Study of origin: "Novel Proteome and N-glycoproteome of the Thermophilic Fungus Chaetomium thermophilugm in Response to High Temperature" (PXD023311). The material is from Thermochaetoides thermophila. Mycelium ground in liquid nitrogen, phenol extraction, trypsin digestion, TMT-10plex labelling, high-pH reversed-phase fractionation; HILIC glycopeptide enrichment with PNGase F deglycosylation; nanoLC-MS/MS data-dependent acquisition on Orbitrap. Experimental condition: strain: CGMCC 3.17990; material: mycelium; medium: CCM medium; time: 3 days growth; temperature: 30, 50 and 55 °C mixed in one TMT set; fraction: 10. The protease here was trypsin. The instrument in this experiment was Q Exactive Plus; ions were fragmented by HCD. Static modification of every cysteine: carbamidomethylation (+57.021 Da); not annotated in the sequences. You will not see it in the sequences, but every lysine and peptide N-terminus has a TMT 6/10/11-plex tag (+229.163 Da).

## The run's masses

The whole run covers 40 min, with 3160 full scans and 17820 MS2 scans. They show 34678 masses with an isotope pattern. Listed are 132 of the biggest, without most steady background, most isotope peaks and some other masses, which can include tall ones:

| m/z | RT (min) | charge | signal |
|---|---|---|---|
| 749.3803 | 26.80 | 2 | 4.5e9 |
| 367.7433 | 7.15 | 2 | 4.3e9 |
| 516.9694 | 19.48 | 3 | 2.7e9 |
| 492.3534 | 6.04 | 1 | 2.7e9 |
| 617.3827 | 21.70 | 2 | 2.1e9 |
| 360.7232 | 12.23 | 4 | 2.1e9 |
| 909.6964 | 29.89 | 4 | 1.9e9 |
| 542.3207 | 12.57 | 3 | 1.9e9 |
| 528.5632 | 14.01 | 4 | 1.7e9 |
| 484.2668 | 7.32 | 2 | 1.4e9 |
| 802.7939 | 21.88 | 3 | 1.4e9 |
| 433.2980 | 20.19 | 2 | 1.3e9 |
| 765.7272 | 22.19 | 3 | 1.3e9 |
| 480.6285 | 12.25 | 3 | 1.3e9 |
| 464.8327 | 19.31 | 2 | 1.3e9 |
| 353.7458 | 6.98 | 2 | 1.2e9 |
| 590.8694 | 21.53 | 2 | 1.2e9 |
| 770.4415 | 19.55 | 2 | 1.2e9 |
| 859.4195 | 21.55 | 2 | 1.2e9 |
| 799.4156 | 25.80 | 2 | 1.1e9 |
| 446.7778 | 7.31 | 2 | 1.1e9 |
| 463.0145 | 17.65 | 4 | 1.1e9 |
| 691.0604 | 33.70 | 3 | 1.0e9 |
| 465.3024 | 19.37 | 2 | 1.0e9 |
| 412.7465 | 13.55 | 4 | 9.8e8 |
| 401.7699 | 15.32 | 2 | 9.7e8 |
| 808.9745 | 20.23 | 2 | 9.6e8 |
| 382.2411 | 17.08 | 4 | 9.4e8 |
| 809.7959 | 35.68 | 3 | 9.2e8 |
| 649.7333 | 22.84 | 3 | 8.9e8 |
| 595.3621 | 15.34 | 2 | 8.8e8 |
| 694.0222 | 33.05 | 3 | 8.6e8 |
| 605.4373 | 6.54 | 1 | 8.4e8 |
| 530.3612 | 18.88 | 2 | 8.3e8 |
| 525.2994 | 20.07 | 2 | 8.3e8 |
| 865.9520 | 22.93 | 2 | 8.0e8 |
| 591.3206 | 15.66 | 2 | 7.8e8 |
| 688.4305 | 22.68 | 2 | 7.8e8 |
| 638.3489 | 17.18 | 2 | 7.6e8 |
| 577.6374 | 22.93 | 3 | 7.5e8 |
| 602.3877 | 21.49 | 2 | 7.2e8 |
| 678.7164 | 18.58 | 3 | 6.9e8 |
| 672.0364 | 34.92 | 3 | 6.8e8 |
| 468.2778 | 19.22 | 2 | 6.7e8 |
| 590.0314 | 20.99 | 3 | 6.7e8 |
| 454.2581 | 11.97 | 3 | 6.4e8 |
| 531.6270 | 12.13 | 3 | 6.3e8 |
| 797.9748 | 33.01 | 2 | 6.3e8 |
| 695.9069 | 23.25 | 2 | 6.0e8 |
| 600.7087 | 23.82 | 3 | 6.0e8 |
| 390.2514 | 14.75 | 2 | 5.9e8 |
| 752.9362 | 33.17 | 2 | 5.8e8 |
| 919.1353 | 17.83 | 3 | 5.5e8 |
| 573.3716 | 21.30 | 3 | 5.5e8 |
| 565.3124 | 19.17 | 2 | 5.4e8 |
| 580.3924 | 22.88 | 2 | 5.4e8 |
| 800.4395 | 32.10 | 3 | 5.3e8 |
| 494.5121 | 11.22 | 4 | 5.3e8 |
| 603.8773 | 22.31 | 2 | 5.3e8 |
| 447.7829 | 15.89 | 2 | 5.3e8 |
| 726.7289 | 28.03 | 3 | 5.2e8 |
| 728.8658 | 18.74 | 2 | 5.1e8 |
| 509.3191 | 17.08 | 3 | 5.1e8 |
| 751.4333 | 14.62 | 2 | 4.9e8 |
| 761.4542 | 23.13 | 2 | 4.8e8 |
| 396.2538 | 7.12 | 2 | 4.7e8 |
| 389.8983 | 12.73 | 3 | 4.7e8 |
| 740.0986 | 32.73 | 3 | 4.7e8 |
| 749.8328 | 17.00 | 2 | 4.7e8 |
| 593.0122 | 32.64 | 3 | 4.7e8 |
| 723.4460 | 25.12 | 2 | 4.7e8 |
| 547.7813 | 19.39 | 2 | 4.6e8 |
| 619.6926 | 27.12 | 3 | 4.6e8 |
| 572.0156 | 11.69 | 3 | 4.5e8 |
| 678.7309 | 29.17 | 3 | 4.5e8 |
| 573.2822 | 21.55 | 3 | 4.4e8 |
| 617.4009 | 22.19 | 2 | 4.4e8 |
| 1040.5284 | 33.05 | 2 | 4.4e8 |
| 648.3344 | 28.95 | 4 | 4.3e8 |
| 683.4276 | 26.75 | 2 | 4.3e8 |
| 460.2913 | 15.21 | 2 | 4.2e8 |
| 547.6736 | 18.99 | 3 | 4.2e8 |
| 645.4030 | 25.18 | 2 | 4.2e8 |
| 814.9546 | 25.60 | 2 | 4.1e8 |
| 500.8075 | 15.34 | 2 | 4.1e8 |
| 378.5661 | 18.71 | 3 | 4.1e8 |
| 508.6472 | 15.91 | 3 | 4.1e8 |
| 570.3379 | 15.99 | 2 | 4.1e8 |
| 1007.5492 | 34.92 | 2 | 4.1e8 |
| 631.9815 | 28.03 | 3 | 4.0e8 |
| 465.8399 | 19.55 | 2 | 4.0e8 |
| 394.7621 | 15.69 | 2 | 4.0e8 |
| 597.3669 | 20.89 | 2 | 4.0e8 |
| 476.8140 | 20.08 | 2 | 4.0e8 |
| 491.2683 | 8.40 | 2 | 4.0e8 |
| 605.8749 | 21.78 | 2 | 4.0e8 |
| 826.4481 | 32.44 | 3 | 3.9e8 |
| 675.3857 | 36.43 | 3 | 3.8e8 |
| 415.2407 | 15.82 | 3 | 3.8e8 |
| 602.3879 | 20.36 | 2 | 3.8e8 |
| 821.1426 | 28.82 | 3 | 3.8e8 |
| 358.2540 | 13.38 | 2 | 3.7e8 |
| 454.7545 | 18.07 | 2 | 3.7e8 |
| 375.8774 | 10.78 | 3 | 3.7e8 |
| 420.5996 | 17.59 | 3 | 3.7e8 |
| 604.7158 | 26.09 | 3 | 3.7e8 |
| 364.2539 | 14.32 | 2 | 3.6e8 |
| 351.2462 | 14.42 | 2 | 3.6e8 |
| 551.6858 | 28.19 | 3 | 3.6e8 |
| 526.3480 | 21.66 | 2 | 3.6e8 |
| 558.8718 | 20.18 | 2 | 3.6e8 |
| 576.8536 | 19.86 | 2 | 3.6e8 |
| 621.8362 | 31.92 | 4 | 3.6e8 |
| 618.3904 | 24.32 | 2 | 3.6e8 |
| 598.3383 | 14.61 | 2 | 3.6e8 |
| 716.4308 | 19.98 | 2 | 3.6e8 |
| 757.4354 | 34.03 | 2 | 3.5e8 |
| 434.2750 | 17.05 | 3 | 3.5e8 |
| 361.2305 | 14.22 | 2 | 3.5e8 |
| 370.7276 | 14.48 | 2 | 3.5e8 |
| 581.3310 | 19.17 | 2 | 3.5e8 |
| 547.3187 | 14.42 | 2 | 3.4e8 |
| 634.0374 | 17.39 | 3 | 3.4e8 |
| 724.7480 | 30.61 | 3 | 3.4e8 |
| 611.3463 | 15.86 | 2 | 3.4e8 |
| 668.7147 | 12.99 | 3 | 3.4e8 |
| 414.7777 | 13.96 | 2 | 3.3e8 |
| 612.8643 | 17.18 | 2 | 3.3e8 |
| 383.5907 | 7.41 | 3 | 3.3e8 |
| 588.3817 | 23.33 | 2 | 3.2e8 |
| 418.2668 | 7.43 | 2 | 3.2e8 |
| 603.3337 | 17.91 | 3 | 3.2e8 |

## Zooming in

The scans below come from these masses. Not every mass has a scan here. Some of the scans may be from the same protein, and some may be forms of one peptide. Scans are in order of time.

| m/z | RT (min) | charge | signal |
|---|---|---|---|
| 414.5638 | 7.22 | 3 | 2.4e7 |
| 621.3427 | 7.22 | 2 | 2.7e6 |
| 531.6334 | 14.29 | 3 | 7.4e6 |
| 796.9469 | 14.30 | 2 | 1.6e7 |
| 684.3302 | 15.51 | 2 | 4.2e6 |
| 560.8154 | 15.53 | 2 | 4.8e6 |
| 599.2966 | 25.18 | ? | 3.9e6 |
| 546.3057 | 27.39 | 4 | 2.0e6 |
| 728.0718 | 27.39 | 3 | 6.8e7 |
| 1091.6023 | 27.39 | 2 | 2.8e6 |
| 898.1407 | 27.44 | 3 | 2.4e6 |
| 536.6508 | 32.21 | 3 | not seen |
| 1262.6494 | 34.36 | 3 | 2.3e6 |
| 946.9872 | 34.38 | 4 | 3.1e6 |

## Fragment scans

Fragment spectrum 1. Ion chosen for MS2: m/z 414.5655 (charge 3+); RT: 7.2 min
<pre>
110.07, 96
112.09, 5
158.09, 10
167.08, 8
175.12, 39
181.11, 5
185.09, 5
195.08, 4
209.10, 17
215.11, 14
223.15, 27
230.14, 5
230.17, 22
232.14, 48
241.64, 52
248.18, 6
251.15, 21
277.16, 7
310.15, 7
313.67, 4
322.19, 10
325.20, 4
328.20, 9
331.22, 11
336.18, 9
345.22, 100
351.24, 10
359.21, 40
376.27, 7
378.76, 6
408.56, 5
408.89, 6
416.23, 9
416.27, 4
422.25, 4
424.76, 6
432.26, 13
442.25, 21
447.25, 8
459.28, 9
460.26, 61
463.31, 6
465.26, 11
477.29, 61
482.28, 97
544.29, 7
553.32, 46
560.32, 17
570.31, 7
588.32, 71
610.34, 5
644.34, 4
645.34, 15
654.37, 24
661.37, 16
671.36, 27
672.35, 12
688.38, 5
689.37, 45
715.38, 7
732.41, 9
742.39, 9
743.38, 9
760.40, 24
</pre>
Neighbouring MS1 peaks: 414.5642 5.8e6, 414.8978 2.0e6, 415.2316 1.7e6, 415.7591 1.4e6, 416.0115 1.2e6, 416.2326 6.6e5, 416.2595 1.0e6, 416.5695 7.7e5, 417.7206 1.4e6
Match: ETQTAHIGR
Confidence in the match: 99%
Also possible: n/a
Protein: Uncharacterized protein (CTHT_0053670, G0SBI2, Chaetomium thermophilum)
Marked peaks:
<pre>
110.07, 96 H immonium
112.09, 5 R-NH3 immonium
158.09, 10 y1-NH3+
167.08, 8 none
175.12, 39 y1+
181.11, 5 AH-CO internal
185.09, 5 none
195.08, 4 none
209.10, 17 AH internal
215.11, 14 y2-NH3+
223.15, 27 HI-CO internal
230.14, 5 none
230.17, 22 tag ion
232.14, 48 y2+
241.64, 52 y4++
248.18, 6 none
251.15, 21 HI internal
277.16, 7 y5++
310.15, 7 TAH internal
313.67, 4 none
322.19, 10 AHI internal
325.20, 4 none
328.20, 9 y3-NH3+
331.22, 11 a1+
336.18, 9 none
345.22, 100 y3+
351.24, 10 none
359.21, 40 b1+
376.27, 7 none
378.76, 6 none
408.56, 5 parent-H2O+++
408.89, 6 parent-NH3+++
416.23, 9 none
416.27, 4 none
422.25, 4 none
424.76, 6 none
432.26, 13 a2+
442.25, 21 none
447.25, 8 none
459.28, 9 none
460.26, 61 b2+
463.31, 6 none
465.26, 11 y4-NH3+
477.29, 61 none
482.28, 97 y4+
544.29, 7 none
553.32, 46 y5+
560.32, 17 a3+
570.31, 7 b3-H2O+
588.32, 71 b3+
610.34, 5 none
644.34, 4 none
645.34, 15 none
654.37, 24 y6+
661.37, 16 a4+
671.36, 27 b4-H2O+
672.35, 12 none
688.38, 5 none
689.37, 45 b4+
715.38, 7 none
732.41, 9 a5+
742.39, 9 b5-H2O+
743.38, 9 b5-NH3+
760.40, 24 b5+
</pre>

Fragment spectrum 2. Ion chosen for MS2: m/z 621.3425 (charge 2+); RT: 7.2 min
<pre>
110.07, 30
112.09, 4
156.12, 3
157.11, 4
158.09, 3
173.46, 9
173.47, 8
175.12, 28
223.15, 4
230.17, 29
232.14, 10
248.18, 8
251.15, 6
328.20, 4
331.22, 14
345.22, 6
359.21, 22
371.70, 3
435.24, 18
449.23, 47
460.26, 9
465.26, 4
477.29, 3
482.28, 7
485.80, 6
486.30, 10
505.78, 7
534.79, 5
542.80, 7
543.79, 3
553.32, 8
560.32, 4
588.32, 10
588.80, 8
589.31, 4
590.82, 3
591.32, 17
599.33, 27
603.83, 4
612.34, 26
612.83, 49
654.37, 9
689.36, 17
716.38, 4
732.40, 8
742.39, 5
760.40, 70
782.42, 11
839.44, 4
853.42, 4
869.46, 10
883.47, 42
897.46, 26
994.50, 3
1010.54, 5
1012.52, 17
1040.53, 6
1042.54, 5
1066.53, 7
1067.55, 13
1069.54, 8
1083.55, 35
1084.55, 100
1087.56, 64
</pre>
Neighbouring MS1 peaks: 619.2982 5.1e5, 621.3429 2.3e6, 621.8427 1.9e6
Same neutral mass as scan 1, at another charge and at about the same time. The peaks in common include scan 1's b4+, b5+, y1+, y2+, y3+, y4+, y5+ and y6+.
Match: ETQTAHIGR
Confidence in the match: 99%
Also possible: n/a
Protein: Uncharacterized protein (CTHT_0053670, G0SBI2, Chaetomium thermophilum)
Marked peaks:
<pre>
110.07, 30 H immonium
112.09, 4 R-NH3 immonium
156.12, 3 none
157.11, 4 y1-H2O+
158.09, 3 y1-NH3+
173.46, 9 none
173.47, 8 none
175.12, 28 y1+
223.15, 4 HI-CO internal
230.17, 29 tag ion
232.14, 10 y2+
248.18, 8 none
251.15, 6 HI internal
328.20, 4 y3-NH3+
331.22, 14 a1+
345.22, 6 y3+
359.21, 22 b1+
371.70, 3 none
435.24, 18 none
449.23, 47 b6++
460.26, 9 b2+
465.26, 4 y4-NH3+
477.29, 3 none
482.28, 7 y4+
485.80, 6 none
486.30, 10 none
505.78, 7 b7++
534.79, 5 none
542.80, 7 none
543.79, 3 none
553.32, 8 y5+
560.32, 4 a3+
588.32, 10 b3+
588.80, 8 none
589.31, 4 none
590.82, 3 none
591.32, 17 none
599.33, 27 none
603.83, 4 none
612.34, 26 parent-H2O++
612.83, 49 parent-NH3++
654.37, 9 y6+
689.36, 17 b4+
716.38, 4 none
732.40, 8 a5+
742.39, 5 b5-H2O+
760.40, 70 b5+
782.42, 11 y7+
839.44, 4 none
853.42, 4 none
869.46, 10 a6+
883.47, 42 y8+
897.46, 26 b6+
994.50, 3 none
1010.54, 5 b7+
1012.52, 17 none
1040.53, 6 none
1042.54, 5 none
1066.53, 7 none
1067.55, 13 b8+
1069.54, 8 none
1083.55, 35 none
1084.55, 100 none
1087.56, 64 none
</pre>

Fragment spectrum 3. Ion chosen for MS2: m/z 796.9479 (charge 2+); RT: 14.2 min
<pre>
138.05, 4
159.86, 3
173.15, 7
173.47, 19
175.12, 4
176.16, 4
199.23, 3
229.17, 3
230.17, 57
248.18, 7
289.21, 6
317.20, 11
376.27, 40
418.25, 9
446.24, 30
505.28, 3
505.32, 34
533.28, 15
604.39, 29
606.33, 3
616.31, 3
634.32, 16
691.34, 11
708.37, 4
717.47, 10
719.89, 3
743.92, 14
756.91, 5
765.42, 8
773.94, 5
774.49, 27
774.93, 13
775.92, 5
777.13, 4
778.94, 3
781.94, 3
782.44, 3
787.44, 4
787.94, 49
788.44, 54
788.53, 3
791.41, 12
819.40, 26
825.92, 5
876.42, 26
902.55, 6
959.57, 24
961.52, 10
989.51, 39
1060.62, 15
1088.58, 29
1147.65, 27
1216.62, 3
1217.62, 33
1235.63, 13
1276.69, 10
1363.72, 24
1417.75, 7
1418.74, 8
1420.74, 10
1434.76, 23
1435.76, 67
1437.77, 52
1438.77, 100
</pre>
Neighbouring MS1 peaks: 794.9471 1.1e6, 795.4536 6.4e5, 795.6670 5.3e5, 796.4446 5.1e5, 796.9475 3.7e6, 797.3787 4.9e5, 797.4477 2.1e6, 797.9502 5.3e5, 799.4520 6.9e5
Match: SESTGQGLVEK
Confidence in the match: 99%
Also possible: n/a
Protein: Uncharacterized protein (CTHT_0053670, G0SBI2, Chaetomium thermophilum)
Marked peaks:
<pre>
138.05, 4 none
159.86, 3 none
173.15, 7 none
173.47, 19 none
175.12, 4 none
176.16, 4 none
199.23, 3 none
229.17, 3 none
230.17, 57 tag ion
248.18, 7 none
289.21, 6 a1+
317.20, 11 b1+
376.27, 40 y1+
418.25, 9 a2+
446.24, 30 b2+
505.28, 3 a3+
505.32, 34 y2+
533.28, 15 b3+
604.39, 29 y3+
606.33, 3 a4+
616.31, 3 b4-H2O+
634.32, 16 b4+
691.34, 11 b5+
708.37, 4 none
717.47, 10 y4+
719.89, 3 none
743.92, 14 none
756.91, 5 none
765.42, 8 none
773.94, 5 none
774.49, 27 y5+
774.93, 13 none
775.92, 5 none
777.13, 4 none
778.94, 3 none
781.94, 3 none
782.44, 3 none
787.44, 4 none
787.94, 49 parent-H2O++
788.44, 54 parent-NH3++
788.53, 3 none
791.41, 12 a6+
819.40, 26 b6+
825.92, 5 none
876.42, 26 b7+
902.55, 6 y6+
959.57, 24 y7+
961.52, 10 a8+
989.51, 39 b8+
1060.62, 15 y8+
1088.58, 29 b9+
1147.65, 27 y9+
1216.62, 3 none
1217.62, 33 b10+
1235.63, 13 none
1276.69, 10 y10+
1363.72, 24 none
1417.75, 7 none
1418.74, 8 none
1420.74, 10 none
1434.76, 23 none
1435.76, 67 none
1437.77, 52 none
1438.77, 100 none
</pre>

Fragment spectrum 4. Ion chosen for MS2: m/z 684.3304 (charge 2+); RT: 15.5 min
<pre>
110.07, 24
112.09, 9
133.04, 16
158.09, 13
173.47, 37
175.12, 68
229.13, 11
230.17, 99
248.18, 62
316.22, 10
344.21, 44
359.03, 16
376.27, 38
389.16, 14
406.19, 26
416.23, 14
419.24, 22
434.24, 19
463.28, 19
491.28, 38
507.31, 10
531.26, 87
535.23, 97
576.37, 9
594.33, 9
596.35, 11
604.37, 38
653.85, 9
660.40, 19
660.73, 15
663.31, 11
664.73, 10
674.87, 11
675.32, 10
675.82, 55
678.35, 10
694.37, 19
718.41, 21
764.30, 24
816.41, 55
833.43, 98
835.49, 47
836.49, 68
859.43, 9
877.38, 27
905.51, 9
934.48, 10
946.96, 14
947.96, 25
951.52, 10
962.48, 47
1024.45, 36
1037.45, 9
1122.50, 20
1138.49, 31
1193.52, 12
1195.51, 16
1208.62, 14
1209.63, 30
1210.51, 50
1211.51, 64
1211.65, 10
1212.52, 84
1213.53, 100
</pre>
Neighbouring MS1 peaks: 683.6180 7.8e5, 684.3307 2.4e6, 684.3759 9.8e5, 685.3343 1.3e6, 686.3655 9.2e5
Match: NFINDECAR
Confidence in the match: 99%
Also possible: n/a
Protein: OTU domain-containing protein (CTHT_0051590, G0SDF4, Chaetomium thermophilum)
Marked peaks:
<pre>
110.07, 24 none
112.09, 9 R-NH3 immonium
133.04, 16 C(cam) immonium
158.09, 13 y1-NH3+
173.47, 37 none
175.12, 68 y1+
229.13, 11 y2-NH3+
230.17, 99 tag ion
248.18, 62 none
316.22, 10 a1+
344.21, 44 b1+
359.03, 16 none
376.27, 38 none
389.16, 14 y3-NH3+
406.19, 26 y3+
416.23, 14 none
419.24, 22 none
434.24, 19 none
463.28, 19 a2+
491.28, 38 b2+
507.31, 10 none
531.26, 87 none
535.23, 97 y4+
576.37, 9 a3+
594.33, 9 none
596.35, 11 none
604.37, 38 b3+
653.85, 9 none
660.40, 19 none
660.73, 15 none
663.31, 11 none
664.73, 10 none
674.87, 11 none
675.32, 10 none
675.82, 55 parent-NH3++
678.35, 10 none
694.37, 19 none
718.41, 21 b4+
764.30, 24 y6+
816.41, 55 b5-NH3+
833.43, 98 b5+
835.49, 47 none
836.49, 68 none
859.43, 9 none
877.38, 27 y7+
905.51, 9 none
934.48, 10 a6+
946.96, 14 none
947.96, 25 none
951.52, 10 none
962.48, 47 b6+
1024.45, 36 y8+
1037.45, 9 none
1122.50, 20 b7+
1138.49, 31 none
1193.52, 12 none
1195.51, 16 none
1208.62, 14 none
1209.63, 30 none
1210.51, 50 none
1211.51, 64 none
1211.65, 10 none
1212.52, 84 none
1213.53, 100 none
</pre>

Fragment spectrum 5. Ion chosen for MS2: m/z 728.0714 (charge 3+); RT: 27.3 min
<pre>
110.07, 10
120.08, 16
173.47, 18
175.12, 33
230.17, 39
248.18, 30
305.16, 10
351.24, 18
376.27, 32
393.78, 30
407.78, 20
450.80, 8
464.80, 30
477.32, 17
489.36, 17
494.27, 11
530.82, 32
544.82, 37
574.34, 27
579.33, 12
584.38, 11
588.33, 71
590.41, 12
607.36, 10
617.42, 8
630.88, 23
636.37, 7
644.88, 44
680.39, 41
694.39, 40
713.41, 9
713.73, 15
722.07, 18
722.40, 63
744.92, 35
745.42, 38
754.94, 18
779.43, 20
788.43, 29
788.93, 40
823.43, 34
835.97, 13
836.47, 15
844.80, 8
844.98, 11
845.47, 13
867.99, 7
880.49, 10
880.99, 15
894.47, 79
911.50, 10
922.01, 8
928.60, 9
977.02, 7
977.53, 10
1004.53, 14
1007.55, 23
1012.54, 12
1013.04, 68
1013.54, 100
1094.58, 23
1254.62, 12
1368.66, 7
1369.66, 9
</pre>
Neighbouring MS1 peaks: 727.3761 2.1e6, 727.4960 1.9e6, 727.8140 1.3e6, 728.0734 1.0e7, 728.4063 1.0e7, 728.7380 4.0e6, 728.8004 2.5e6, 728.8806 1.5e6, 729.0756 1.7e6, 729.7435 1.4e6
Match: KNLNCSIAESLATFR
Confidence in the match: 99%
Also possible: n/a
Protein: hydroxymethylglutaryl-CoA lyase (CTHT_0015700, G0S221, Chaetomium thermophilum)
Marked peaks:
<pre>
110.07, 10 none
120.08, 16 F immonium
173.47, 18 none
175.12, 33 y1+
230.17, 39 tag ion
248.18, 30 none
305.16, 10 y2-NH3+
351.24, 18 b2++
376.27, 32 none
393.78, 30 none
407.78, 20 b3++
450.80, 8 none
464.80, 30 b4++
477.32, 17 none
489.36, 17 none
494.27, 11 y4+
530.82, 32 none
544.82, 37 b5++
574.34, 27 none
579.33, 12 b6-H2O++
584.38, 11 none
588.33, 71 b6++
590.41, 12 none
607.36, 10 y5+
617.42, 8 none
630.88, 23 none
636.37, 7 none
644.88, 44 b7++
680.39, 41 b8++
694.39, 40 y6+
713.41, 9 none
713.73, 15 none
722.07, 18 parent-H2O+++
722.40, 63 parent-NH3+++
744.92, 35 b9++
745.42, 38 b9++ iso1
754.94, 18 none
779.43, 20 b10-H2O++
788.43, 29 b10++
788.93, 40 b10++ iso1
823.43, 34 y7+
835.97, 13 b11-H2O++
836.47, 15 b11-H2O++ iso1
844.80, 8 none
844.98, 11 b11++
845.47, 13 b11++ iso1
867.99, 7 none
880.49, 10 b12++
880.99, 15 b12++ iso1
894.47, 79 y8+
911.50, 10 none
922.01, 8 b13-H2O++
928.60, 9 b4+
977.02, 7 none
977.53, 10 none
1004.53, 14 none
1007.55, 23 y9+
1012.54, 12 none
1013.04, 68 none
1013.54, 100 none
1094.58, 23 y10+
1254.62, 12 y11+
1368.66, 7 y12+
1369.66, 9 y12+ iso1
</pre>

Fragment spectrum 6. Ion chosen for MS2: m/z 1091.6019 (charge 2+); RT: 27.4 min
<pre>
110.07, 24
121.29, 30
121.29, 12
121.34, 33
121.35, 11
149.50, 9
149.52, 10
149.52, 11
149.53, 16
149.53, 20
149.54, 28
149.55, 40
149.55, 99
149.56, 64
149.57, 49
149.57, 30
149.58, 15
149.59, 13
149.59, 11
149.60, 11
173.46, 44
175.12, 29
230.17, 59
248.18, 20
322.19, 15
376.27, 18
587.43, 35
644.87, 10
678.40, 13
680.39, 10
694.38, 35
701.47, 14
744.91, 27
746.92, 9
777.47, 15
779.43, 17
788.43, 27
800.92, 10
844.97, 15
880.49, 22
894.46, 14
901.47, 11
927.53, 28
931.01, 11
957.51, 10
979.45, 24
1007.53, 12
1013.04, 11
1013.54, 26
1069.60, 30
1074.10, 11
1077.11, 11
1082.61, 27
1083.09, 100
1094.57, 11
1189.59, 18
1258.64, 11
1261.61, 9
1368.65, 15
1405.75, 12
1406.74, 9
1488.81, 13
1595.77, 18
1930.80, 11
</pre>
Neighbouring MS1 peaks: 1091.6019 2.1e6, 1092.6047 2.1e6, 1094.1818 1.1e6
Same neutral mass as scan 5, in a different charge state and at about the same time. Shared peaks include scan 5's b10++, b11++, b12++, y1+, y6+, y8+, y10+ and y12+.
Match: KNLNCSIAESLATFR
Confidence in the match: 99%
Also possible: n/a
Protein: hydroxymethylglutaryl-CoA lyase (CTHT_0015700, G0S221, Chaetomium thermophilum)
Marked peaks:
<pre>
110.07, 24 none
121.29, 30 none
121.29, 12 none
121.34, 33 none
121.35, 11 none
149.50, 9 none
149.52, 10 none
149.52, 11 none
149.53, 16 none
149.53, 20 none
149.54, 28 none
149.55, 40 none
149.55, 99 none
149.56, 64 none
149.57, 49 none
149.57, 30 none
149.58, 15 none
149.59, 13 none
149.59, 11 none
149.60, 11 none
173.46, 44 none
175.12, 29 y1+
230.17, 59 tag ion
248.18, 20 none
322.19, 15 y2+
376.27, 18 none
587.43, 35 b1+
644.87, 10 b7++
678.40, 13 none
680.39, 10 b8++
694.38, 35 y6+
701.47, 14 b2+
744.91, 27 b9++
746.92, 9 none
777.47, 15 none
779.43, 17 b10-H2O++
788.43, 27 b10++
800.92, 10 none
844.97, 15 b11++
880.49, 22 b12++
894.46, 14 y8+
901.47, 11 none
927.53, 28 none
931.01, 11 b13++
957.51, 10 none
979.45, 24 none
1007.53, 12 none
1013.04, 11 none
1013.54, 26 none
1069.60, 30 none
1074.10, 11 none
1077.11, 11 none
1082.61, 27 parent-H2O++
1083.09, 100 parent-NH3++
1094.57, 11 y10+
1189.59, 18 none
1258.64, 11 none
1261.61, 9 none
1368.65, 15 y12+
1405.75, 12 none
1406.74, 9 none
1488.81, 13 b9+
1595.77, 18 y14+
1930.80, 11 none
</pre>

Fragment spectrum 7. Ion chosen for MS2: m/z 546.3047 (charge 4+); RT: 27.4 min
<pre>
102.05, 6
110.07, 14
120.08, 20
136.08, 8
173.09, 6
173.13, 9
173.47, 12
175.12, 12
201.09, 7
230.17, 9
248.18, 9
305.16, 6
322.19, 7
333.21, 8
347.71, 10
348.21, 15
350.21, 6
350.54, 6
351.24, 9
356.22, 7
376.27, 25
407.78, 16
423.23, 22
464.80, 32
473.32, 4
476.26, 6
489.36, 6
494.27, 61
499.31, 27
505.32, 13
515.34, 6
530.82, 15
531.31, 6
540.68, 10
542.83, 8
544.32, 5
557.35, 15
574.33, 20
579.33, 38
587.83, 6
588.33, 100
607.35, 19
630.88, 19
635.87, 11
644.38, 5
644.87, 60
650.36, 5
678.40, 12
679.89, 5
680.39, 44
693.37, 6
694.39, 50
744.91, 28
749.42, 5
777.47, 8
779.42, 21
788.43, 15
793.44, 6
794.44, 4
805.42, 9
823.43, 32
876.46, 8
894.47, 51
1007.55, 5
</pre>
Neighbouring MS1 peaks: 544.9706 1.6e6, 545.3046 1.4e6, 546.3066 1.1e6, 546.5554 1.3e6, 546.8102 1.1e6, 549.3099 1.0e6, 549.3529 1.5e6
Same neutral mass as scan 6, at another charge and at about the same time. Recurring here: that scan's b7++, b8++, b9++, b10++, y1+, y2+, y6+ and y8+.
Match: KNLNCSIAESLATFR
Confidence in the match: 99%
Also possible: n/a
Protein: hydroxymethylglutaryl-CoA lyase (CTHT_0015700, G0S221, Chaetomium thermophilum)
Marked peaks:
<pre>
102.05, 6 E immonium
110.07, 14 none
120.08, 20 F immonium
136.08, 8 none
173.09, 6 AT internal
173.13, 9 none
173.47, 12 none
175.12, 12 y1+
201.09, 7 AE internal
230.17, 9 tag ion
248.18, 9 none
305.16, 6 y2-NH3+
322.19, 7 y2+
333.21, 8 none
347.71, 10 none
348.21, 15 none
350.21, 6 none
350.54, 6 none
351.24, 9 b2++
356.22, 7 none
376.27, 25 none
407.78, 16 b3++
423.23, 22 y3+
464.80, 32 b4++
473.32, 4 none
476.26, 6 y4-H2O+
489.36, 6 none
494.27, 61 y4+
499.31, 27 none
505.32, 13 none
515.34, 6 none
530.82, 15 none
531.31, 6 none
540.68, 10 none
542.83, 8 none
544.32, 5 none
557.35, 15 none
574.33, 20 none
579.33, 38 b6-H2O++
587.83, 6 none
588.33, 100 b6++
607.35, 19 y5+
630.88, 19 none
635.87, 11 b7-H2O++
644.38, 5 none
644.87, 60 b7++
650.36, 5 none
678.40, 12 none
679.89, 5 none
680.39, 44 b8++
693.37, 6 none
694.39, 50 y6+
744.91, 28 b9++
749.42, 5 none
777.47, 8 none
779.42, 21 b10-H2O++
788.43, 15 b10++
793.44, 6 none
794.44, 4 none
805.42, 9 y7-H2O+
823.43, 32 y7+
876.46, 8 y8-H2O+
894.47, 51 y8+
1007.55, 5 y9+
</pre>

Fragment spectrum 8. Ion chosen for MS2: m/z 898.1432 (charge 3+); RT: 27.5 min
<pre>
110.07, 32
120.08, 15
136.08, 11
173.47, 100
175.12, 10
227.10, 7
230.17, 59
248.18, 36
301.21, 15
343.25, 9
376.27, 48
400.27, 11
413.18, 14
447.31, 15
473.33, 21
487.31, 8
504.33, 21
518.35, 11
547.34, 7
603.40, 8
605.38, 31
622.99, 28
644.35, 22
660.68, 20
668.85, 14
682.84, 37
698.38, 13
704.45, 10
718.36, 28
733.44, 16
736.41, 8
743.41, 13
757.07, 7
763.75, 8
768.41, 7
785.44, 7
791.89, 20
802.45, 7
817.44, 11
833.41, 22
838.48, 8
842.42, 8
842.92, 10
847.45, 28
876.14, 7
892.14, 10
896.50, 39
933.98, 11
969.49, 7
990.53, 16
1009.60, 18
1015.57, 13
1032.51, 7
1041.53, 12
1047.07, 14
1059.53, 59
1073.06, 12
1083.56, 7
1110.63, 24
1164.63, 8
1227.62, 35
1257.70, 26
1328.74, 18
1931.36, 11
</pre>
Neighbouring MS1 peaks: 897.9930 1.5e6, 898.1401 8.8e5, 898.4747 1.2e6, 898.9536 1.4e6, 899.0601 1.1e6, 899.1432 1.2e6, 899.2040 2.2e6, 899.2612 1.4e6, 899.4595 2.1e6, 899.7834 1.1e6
Match: AVFGNEPDPAHAFTLYQSAAK
Confidence in the match: 99%
Also possible: n/a
Protein: Putative chitin synthase regulatory factor (CTHT_0014410, G0S1Q2, Chaetomium thermophilum)
Marked peaks:
<pre>
110.07, 32 H immonium
120.08, 15 F immonium
136.08, 11 Y immonium
173.47, 100 none
175.12, 10 none
227.10, 7 EP internal
230.17, 59 tag ion
248.18, 36 none
301.21, 15 b1+
343.25, 9 none
376.27, 48 y1+
400.27, 11 b2+
413.18, 14 none
447.31, 15 y2+
473.33, 21 none
487.31, 8 none
504.33, 21 none
518.35, 11 y3+
547.34, 7 b3+
603.40, 8 none
605.38, 31 y4+
622.99, 28 none
644.35, 22 none
660.68, 20 none
668.85, 14 none
682.84, 37 b11++
698.38, 13 none
704.45, 10 none
718.36, 28 b12++
733.44, 16 y5+
736.41, 8 none
743.41, 13 none
757.07, 7 none
763.75, 8 none
768.41, 7 none
785.44, 7 none
791.89, 20 b13++
802.45, 7 none
817.44, 11 y13++
833.41, 22 b14-H2O++
838.48, 8 none
842.42, 8 b14++
842.92, 10 b14++ iso1
847.45, 28 b6+
876.14, 7 none
892.14, 10 parent-H2O+++
896.50, 39 y6+
933.98, 11 none
969.49, 7 none
990.53, 16 none
1009.60, 18 none
1015.57, 13 none
1032.51, 7 none
1041.53, 12 none
1047.07, 14 none
1059.53, 59 b8+
1073.06, 12 none
1083.56, 7 none
1110.63, 24 y8+
1164.63, 8 none
1227.62, 35 b10+
1257.70, 26 y9+
1328.74, 18 y10+
1931.36, 11 none
</pre>

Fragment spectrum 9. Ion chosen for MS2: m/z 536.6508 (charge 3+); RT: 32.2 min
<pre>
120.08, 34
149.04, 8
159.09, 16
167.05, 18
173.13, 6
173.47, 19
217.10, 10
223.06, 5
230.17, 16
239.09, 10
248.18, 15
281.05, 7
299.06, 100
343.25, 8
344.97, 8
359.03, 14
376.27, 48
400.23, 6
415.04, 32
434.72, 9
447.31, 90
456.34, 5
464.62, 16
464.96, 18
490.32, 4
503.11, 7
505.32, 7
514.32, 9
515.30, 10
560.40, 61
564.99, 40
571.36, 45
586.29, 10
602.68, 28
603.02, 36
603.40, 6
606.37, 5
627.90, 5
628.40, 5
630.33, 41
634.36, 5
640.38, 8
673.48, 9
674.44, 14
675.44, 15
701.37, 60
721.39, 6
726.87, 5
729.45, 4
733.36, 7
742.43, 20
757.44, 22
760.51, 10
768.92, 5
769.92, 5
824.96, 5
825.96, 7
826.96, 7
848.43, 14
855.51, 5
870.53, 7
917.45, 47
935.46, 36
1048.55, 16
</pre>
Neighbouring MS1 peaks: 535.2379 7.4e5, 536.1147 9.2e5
Match: GLDN(deam)AFSILAK
Confidence in the match: 99%
Also possible: n/a
Protein: hydroxymethylglutaryl-CoA lyase (CTHT_0015700, G0S221, Chaetomium thermophilum)
Marked peaks:
<pre>
120.08, 34 F immonium
149.04, 8 none
159.09, 16 none
167.05, 18 none
173.13, 6 none
173.47, 19 none
217.10, 10 none
223.06, 5 none
230.17, 16 tag ion
239.09, 10 none
248.18, 15 none
281.05, 7 none
299.06, 100 none
343.25, 8 none
344.97, 8 none
359.03, 14 none
376.27, 48 y1+
400.23, 6 none
415.04, 32 none
434.72, 9 none
447.31, 90 y2+
456.34, 5 none
464.62, 16 none
464.96, 18 none
490.32, 4 none
503.11, 7 none
505.32, 7 none
514.32, 9 none
515.30, 10 b3+
560.40, 61 y3+
564.99, 40 none
571.36, 45 none
586.29, 10 none
602.68, 28 none
603.02, 36 none
603.40, 6 none
606.37, 5 none
627.90, 5 none
628.40, 5 none
630.33, 41 b4+
634.36, 5 none
640.38, 8 none
673.48, 9 y4+
674.44, 14 none
675.44, 15 none
701.37, 60 b5+
721.39, 6 none
726.87, 5 none
729.45, 4 none
733.36, 7 none
742.43, 20 none
757.44, 22 none
760.51, 10 y5+
768.92, 5 none
769.92, 5 none
824.96, 5 none
825.96, 7 none
826.96, 7 none
848.43, 14 b6+
855.51, 5 none
870.53, 7 none
917.45, 47 b7-H2O+
935.46, 36 b7+
1048.55, 16 b8+
</pre>

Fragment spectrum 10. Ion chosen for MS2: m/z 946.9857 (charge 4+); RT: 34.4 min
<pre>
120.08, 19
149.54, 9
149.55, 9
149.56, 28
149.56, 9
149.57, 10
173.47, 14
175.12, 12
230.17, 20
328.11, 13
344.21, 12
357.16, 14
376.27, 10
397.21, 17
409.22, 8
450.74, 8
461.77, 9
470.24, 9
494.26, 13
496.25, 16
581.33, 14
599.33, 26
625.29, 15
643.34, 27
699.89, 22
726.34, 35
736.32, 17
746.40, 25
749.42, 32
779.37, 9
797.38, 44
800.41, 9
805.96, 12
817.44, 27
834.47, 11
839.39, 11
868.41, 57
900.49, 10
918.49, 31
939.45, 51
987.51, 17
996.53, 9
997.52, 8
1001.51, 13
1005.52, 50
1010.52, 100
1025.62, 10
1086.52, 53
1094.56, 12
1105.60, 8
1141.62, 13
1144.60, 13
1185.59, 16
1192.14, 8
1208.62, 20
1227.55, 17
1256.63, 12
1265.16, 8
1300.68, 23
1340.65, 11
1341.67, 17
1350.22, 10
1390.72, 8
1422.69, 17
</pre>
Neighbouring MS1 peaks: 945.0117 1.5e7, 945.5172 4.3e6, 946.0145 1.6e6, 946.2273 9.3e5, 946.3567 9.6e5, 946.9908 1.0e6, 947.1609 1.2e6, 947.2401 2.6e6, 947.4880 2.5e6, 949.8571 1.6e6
Match: NPSAFATSPDDATASKPAVELAVFAAATESFSR
Confidence in the match: 99%
Also possible: n/a
Protein: hydroxymethylglutaryl-CoA lyase (CTHT_0015700, G0S221, Chaetomium thermophilum)
Marked peaks:
<pre>
120.08, 19 F immonium
149.54, 9 none
149.55, 9 none
149.56, 28 none
149.56, 9 none
149.57, 10 none
173.47, 14 none
175.12, 12 y1+
230.17, 20 tag ion
328.11, 13 PDD internal
344.21, 12 b1+
357.16, 14 none
376.27, 10 none
397.21, 17 PAVE internal
409.22, 8 y3+
450.74, 8 none
461.77, 9 none
470.24, 9 none
494.26, 13 none
496.25, 16 y4+
581.33, 14 b4-H2O+
599.33, 26 b4+
625.29, 15 y5+
643.34, 27 none
699.89, 22 none
726.34, 35 y6+
736.32, 17 none
746.40, 25 b5+
749.42, 32 none
779.37, 9 y7-H2O+
797.38, 44 y7+
800.41, 9 b6-NH3+
805.96, 12 none
817.44, 27 b6+
834.47, 11 none
839.39, 11 none
868.41, 57 y8+
900.49, 10 none
918.49, 31 b7+
939.45, 51 y9+
987.51, 17 b8-H2O+
996.53, 9 none
997.52, 8 none
1001.51, 13 b16-H2O++
1005.52, 50 b8+
1010.52, 100 b16++
1025.62, 10 none
1086.52, 53 y10+
1094.56, 12 b18++
1105.60, 8 y19++
1141.62, 13 none
1144.60, 13 none
1185.59, 16 y11+
1192.14, 8 none
1208.62, 20 b20++
1227.55, 17 none
1256.63, 12 y12+
1265.16, 8 b21++
1300.68, 23 b22++
1340.65, 11 none
1341.67, 17 none
1350.22, 10 b23++
1390.72, 8 y25++
1422.69, 17 none
</pre>

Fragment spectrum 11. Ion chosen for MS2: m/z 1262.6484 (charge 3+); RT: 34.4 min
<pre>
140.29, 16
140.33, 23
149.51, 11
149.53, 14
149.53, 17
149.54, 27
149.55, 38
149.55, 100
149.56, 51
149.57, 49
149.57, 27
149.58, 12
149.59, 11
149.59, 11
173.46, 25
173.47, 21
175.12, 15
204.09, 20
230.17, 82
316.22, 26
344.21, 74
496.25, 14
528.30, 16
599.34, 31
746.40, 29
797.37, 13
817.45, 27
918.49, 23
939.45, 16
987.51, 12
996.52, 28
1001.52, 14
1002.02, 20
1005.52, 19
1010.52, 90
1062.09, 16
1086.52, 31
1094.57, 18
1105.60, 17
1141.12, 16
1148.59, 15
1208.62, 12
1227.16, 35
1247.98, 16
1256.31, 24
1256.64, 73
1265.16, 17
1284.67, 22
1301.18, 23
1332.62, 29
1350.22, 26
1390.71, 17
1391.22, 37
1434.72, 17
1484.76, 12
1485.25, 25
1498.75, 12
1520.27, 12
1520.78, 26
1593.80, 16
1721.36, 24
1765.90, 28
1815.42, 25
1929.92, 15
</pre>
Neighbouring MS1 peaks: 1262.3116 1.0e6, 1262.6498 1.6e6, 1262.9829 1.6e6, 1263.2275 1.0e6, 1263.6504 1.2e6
Match: NPSAFATSPDDATASKPAVELAVFAAATESFSR selected as M+1
Confidence in the match: 99%
Also possible: n/a
Protein: hydroxymethylglutaryl-CoA lyase (CTHT_0015700, G0S221, Chaetomium thermophilum)
Marked peaks:
<pre>
140.29, 16 none
140.33, 23 none
149.51, 11 none
149.53, 14 none
149.53, 17 none
149.54, 27 none
149.55, 38 none
149.55, 100 none
149.56, 51 none
149.57, 49 none
149.57, 27 none
149.58, 12 none
149.59, 11 none
149.59, 11 none
173.46, 25 none
173.47, 21 none
175.12, 15 y1+
204.09, 20 none
230.17, 82 tag ion
316.22, 26 a1+
344.21, 74 b1+
496.25, 14 y4+
528.30, 16 b3+
599.34, 31 b4+
746.40, 29 b5+
797.37, 13 y7+
817.45, 27 b6+
918.49, 23 b7+
939.45, 16 y9+
987.51, 12 b8-H2O+
996.52, 28 none
1001.52, 14 b16-H2O++
1002.02, 20 b16-NH3++
1005.52, 19 b8+
1010.52, 90 b16++
1062.09, 16 y18++
1086.52, 31 y10+
1094.57, 18 b18++
1105.60, 17 y19++
1141.12, 16 y20++
1148.59, 15 none
1208.62, 12 b20++
1227.16, 35 y22++
1247.98, 16 none
1256.31, 24 parent-H2O+++
1256.64, 73 y12+
1265.16, 17 b21++
1284.67, 22 y23++
1301.18, 23 none
1332.62, 29 b11+
1350.22, 26 b23++
1390.71, 17 y25++
1391.22, 37 y25++ iso1
1434.72, 17 none
1484.76, 12 y27++
1485.25, 25 y27++ iso1
1498.75, 12 y14+
1520.27, 12 y28++
1520.78, 26 y28++ iso1
1593.80, 16 y29++
1721.36, 24 y32++
1765.90, 28 y17+
1815.42, 25 none
1929.92, 15 none
</pre>

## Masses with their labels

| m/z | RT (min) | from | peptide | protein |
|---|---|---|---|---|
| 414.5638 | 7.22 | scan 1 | ETQTAHIGR | Uncharacterized protein (G0SBI2) |
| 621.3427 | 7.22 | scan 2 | ETQTAHIGR | Uncharacterized protein (G0SBI2) |
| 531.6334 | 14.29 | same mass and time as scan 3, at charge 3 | SESTGQGLVEK | Uncharacterized protein (G0SBI2) |
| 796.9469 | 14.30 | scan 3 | SESTGQGLVEK | Uncharacterized protein (G0SBI2) |
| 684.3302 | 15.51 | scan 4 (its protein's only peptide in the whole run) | NFINDECAR | OTU domain-containing protein (G0SDF4) (rests on one peptide) |
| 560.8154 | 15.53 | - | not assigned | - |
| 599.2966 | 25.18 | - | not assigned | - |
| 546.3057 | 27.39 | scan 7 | KNLNCSIAESLATFR | hydroxymethylglutaryl-CoA lyase (G0S221) |
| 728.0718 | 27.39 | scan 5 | KNLNCSIAESLATFR | hydroxymethylglutaryl-CoA lyase (G0S221) |
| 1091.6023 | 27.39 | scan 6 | KNLNCSIAESLATFR | hydroxymethylglutaryl-CoA lyase (G0S221) |
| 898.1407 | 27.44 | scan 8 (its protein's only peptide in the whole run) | AVFGNEPDPAHAFTLYQSAAK | Putative chitin synthase regulatory factor (G0S1Q2) (rests on one peptide) |
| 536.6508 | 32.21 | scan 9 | GLDN(deam)AFSILAK | hydroxymethylglutaryl-CoA lyase (G0S221) |
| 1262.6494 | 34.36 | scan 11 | NPSAFATSPDDATASKPAVELAVFAAATESFSR selected as M+1 | hydroxymethylglutaryl-CoA lyase (G0S221) |
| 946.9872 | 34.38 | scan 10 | NPSAFATSPDDATASKPAVELAVFAAATESFSR | hydroxymethylglutaryl-CoA lyase (G0S221) |

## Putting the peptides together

- Scans 1, 2 and 3: 2 peptides of Uncharacterized protein (CTHT_0053670, G0SBI2, Chaetomium thermophilum). These scans cover residues 71-79 and 146-156 of its 165 residues.
- Scans 5, 6, 7, 9, 10 and 11: 3 peptides of hydroxymethylglutaryl-CoA lyase (CTHT_0015700, G0S221, Chaetomium thermophilum). These scans cover residues 149-207 of its 398 residues.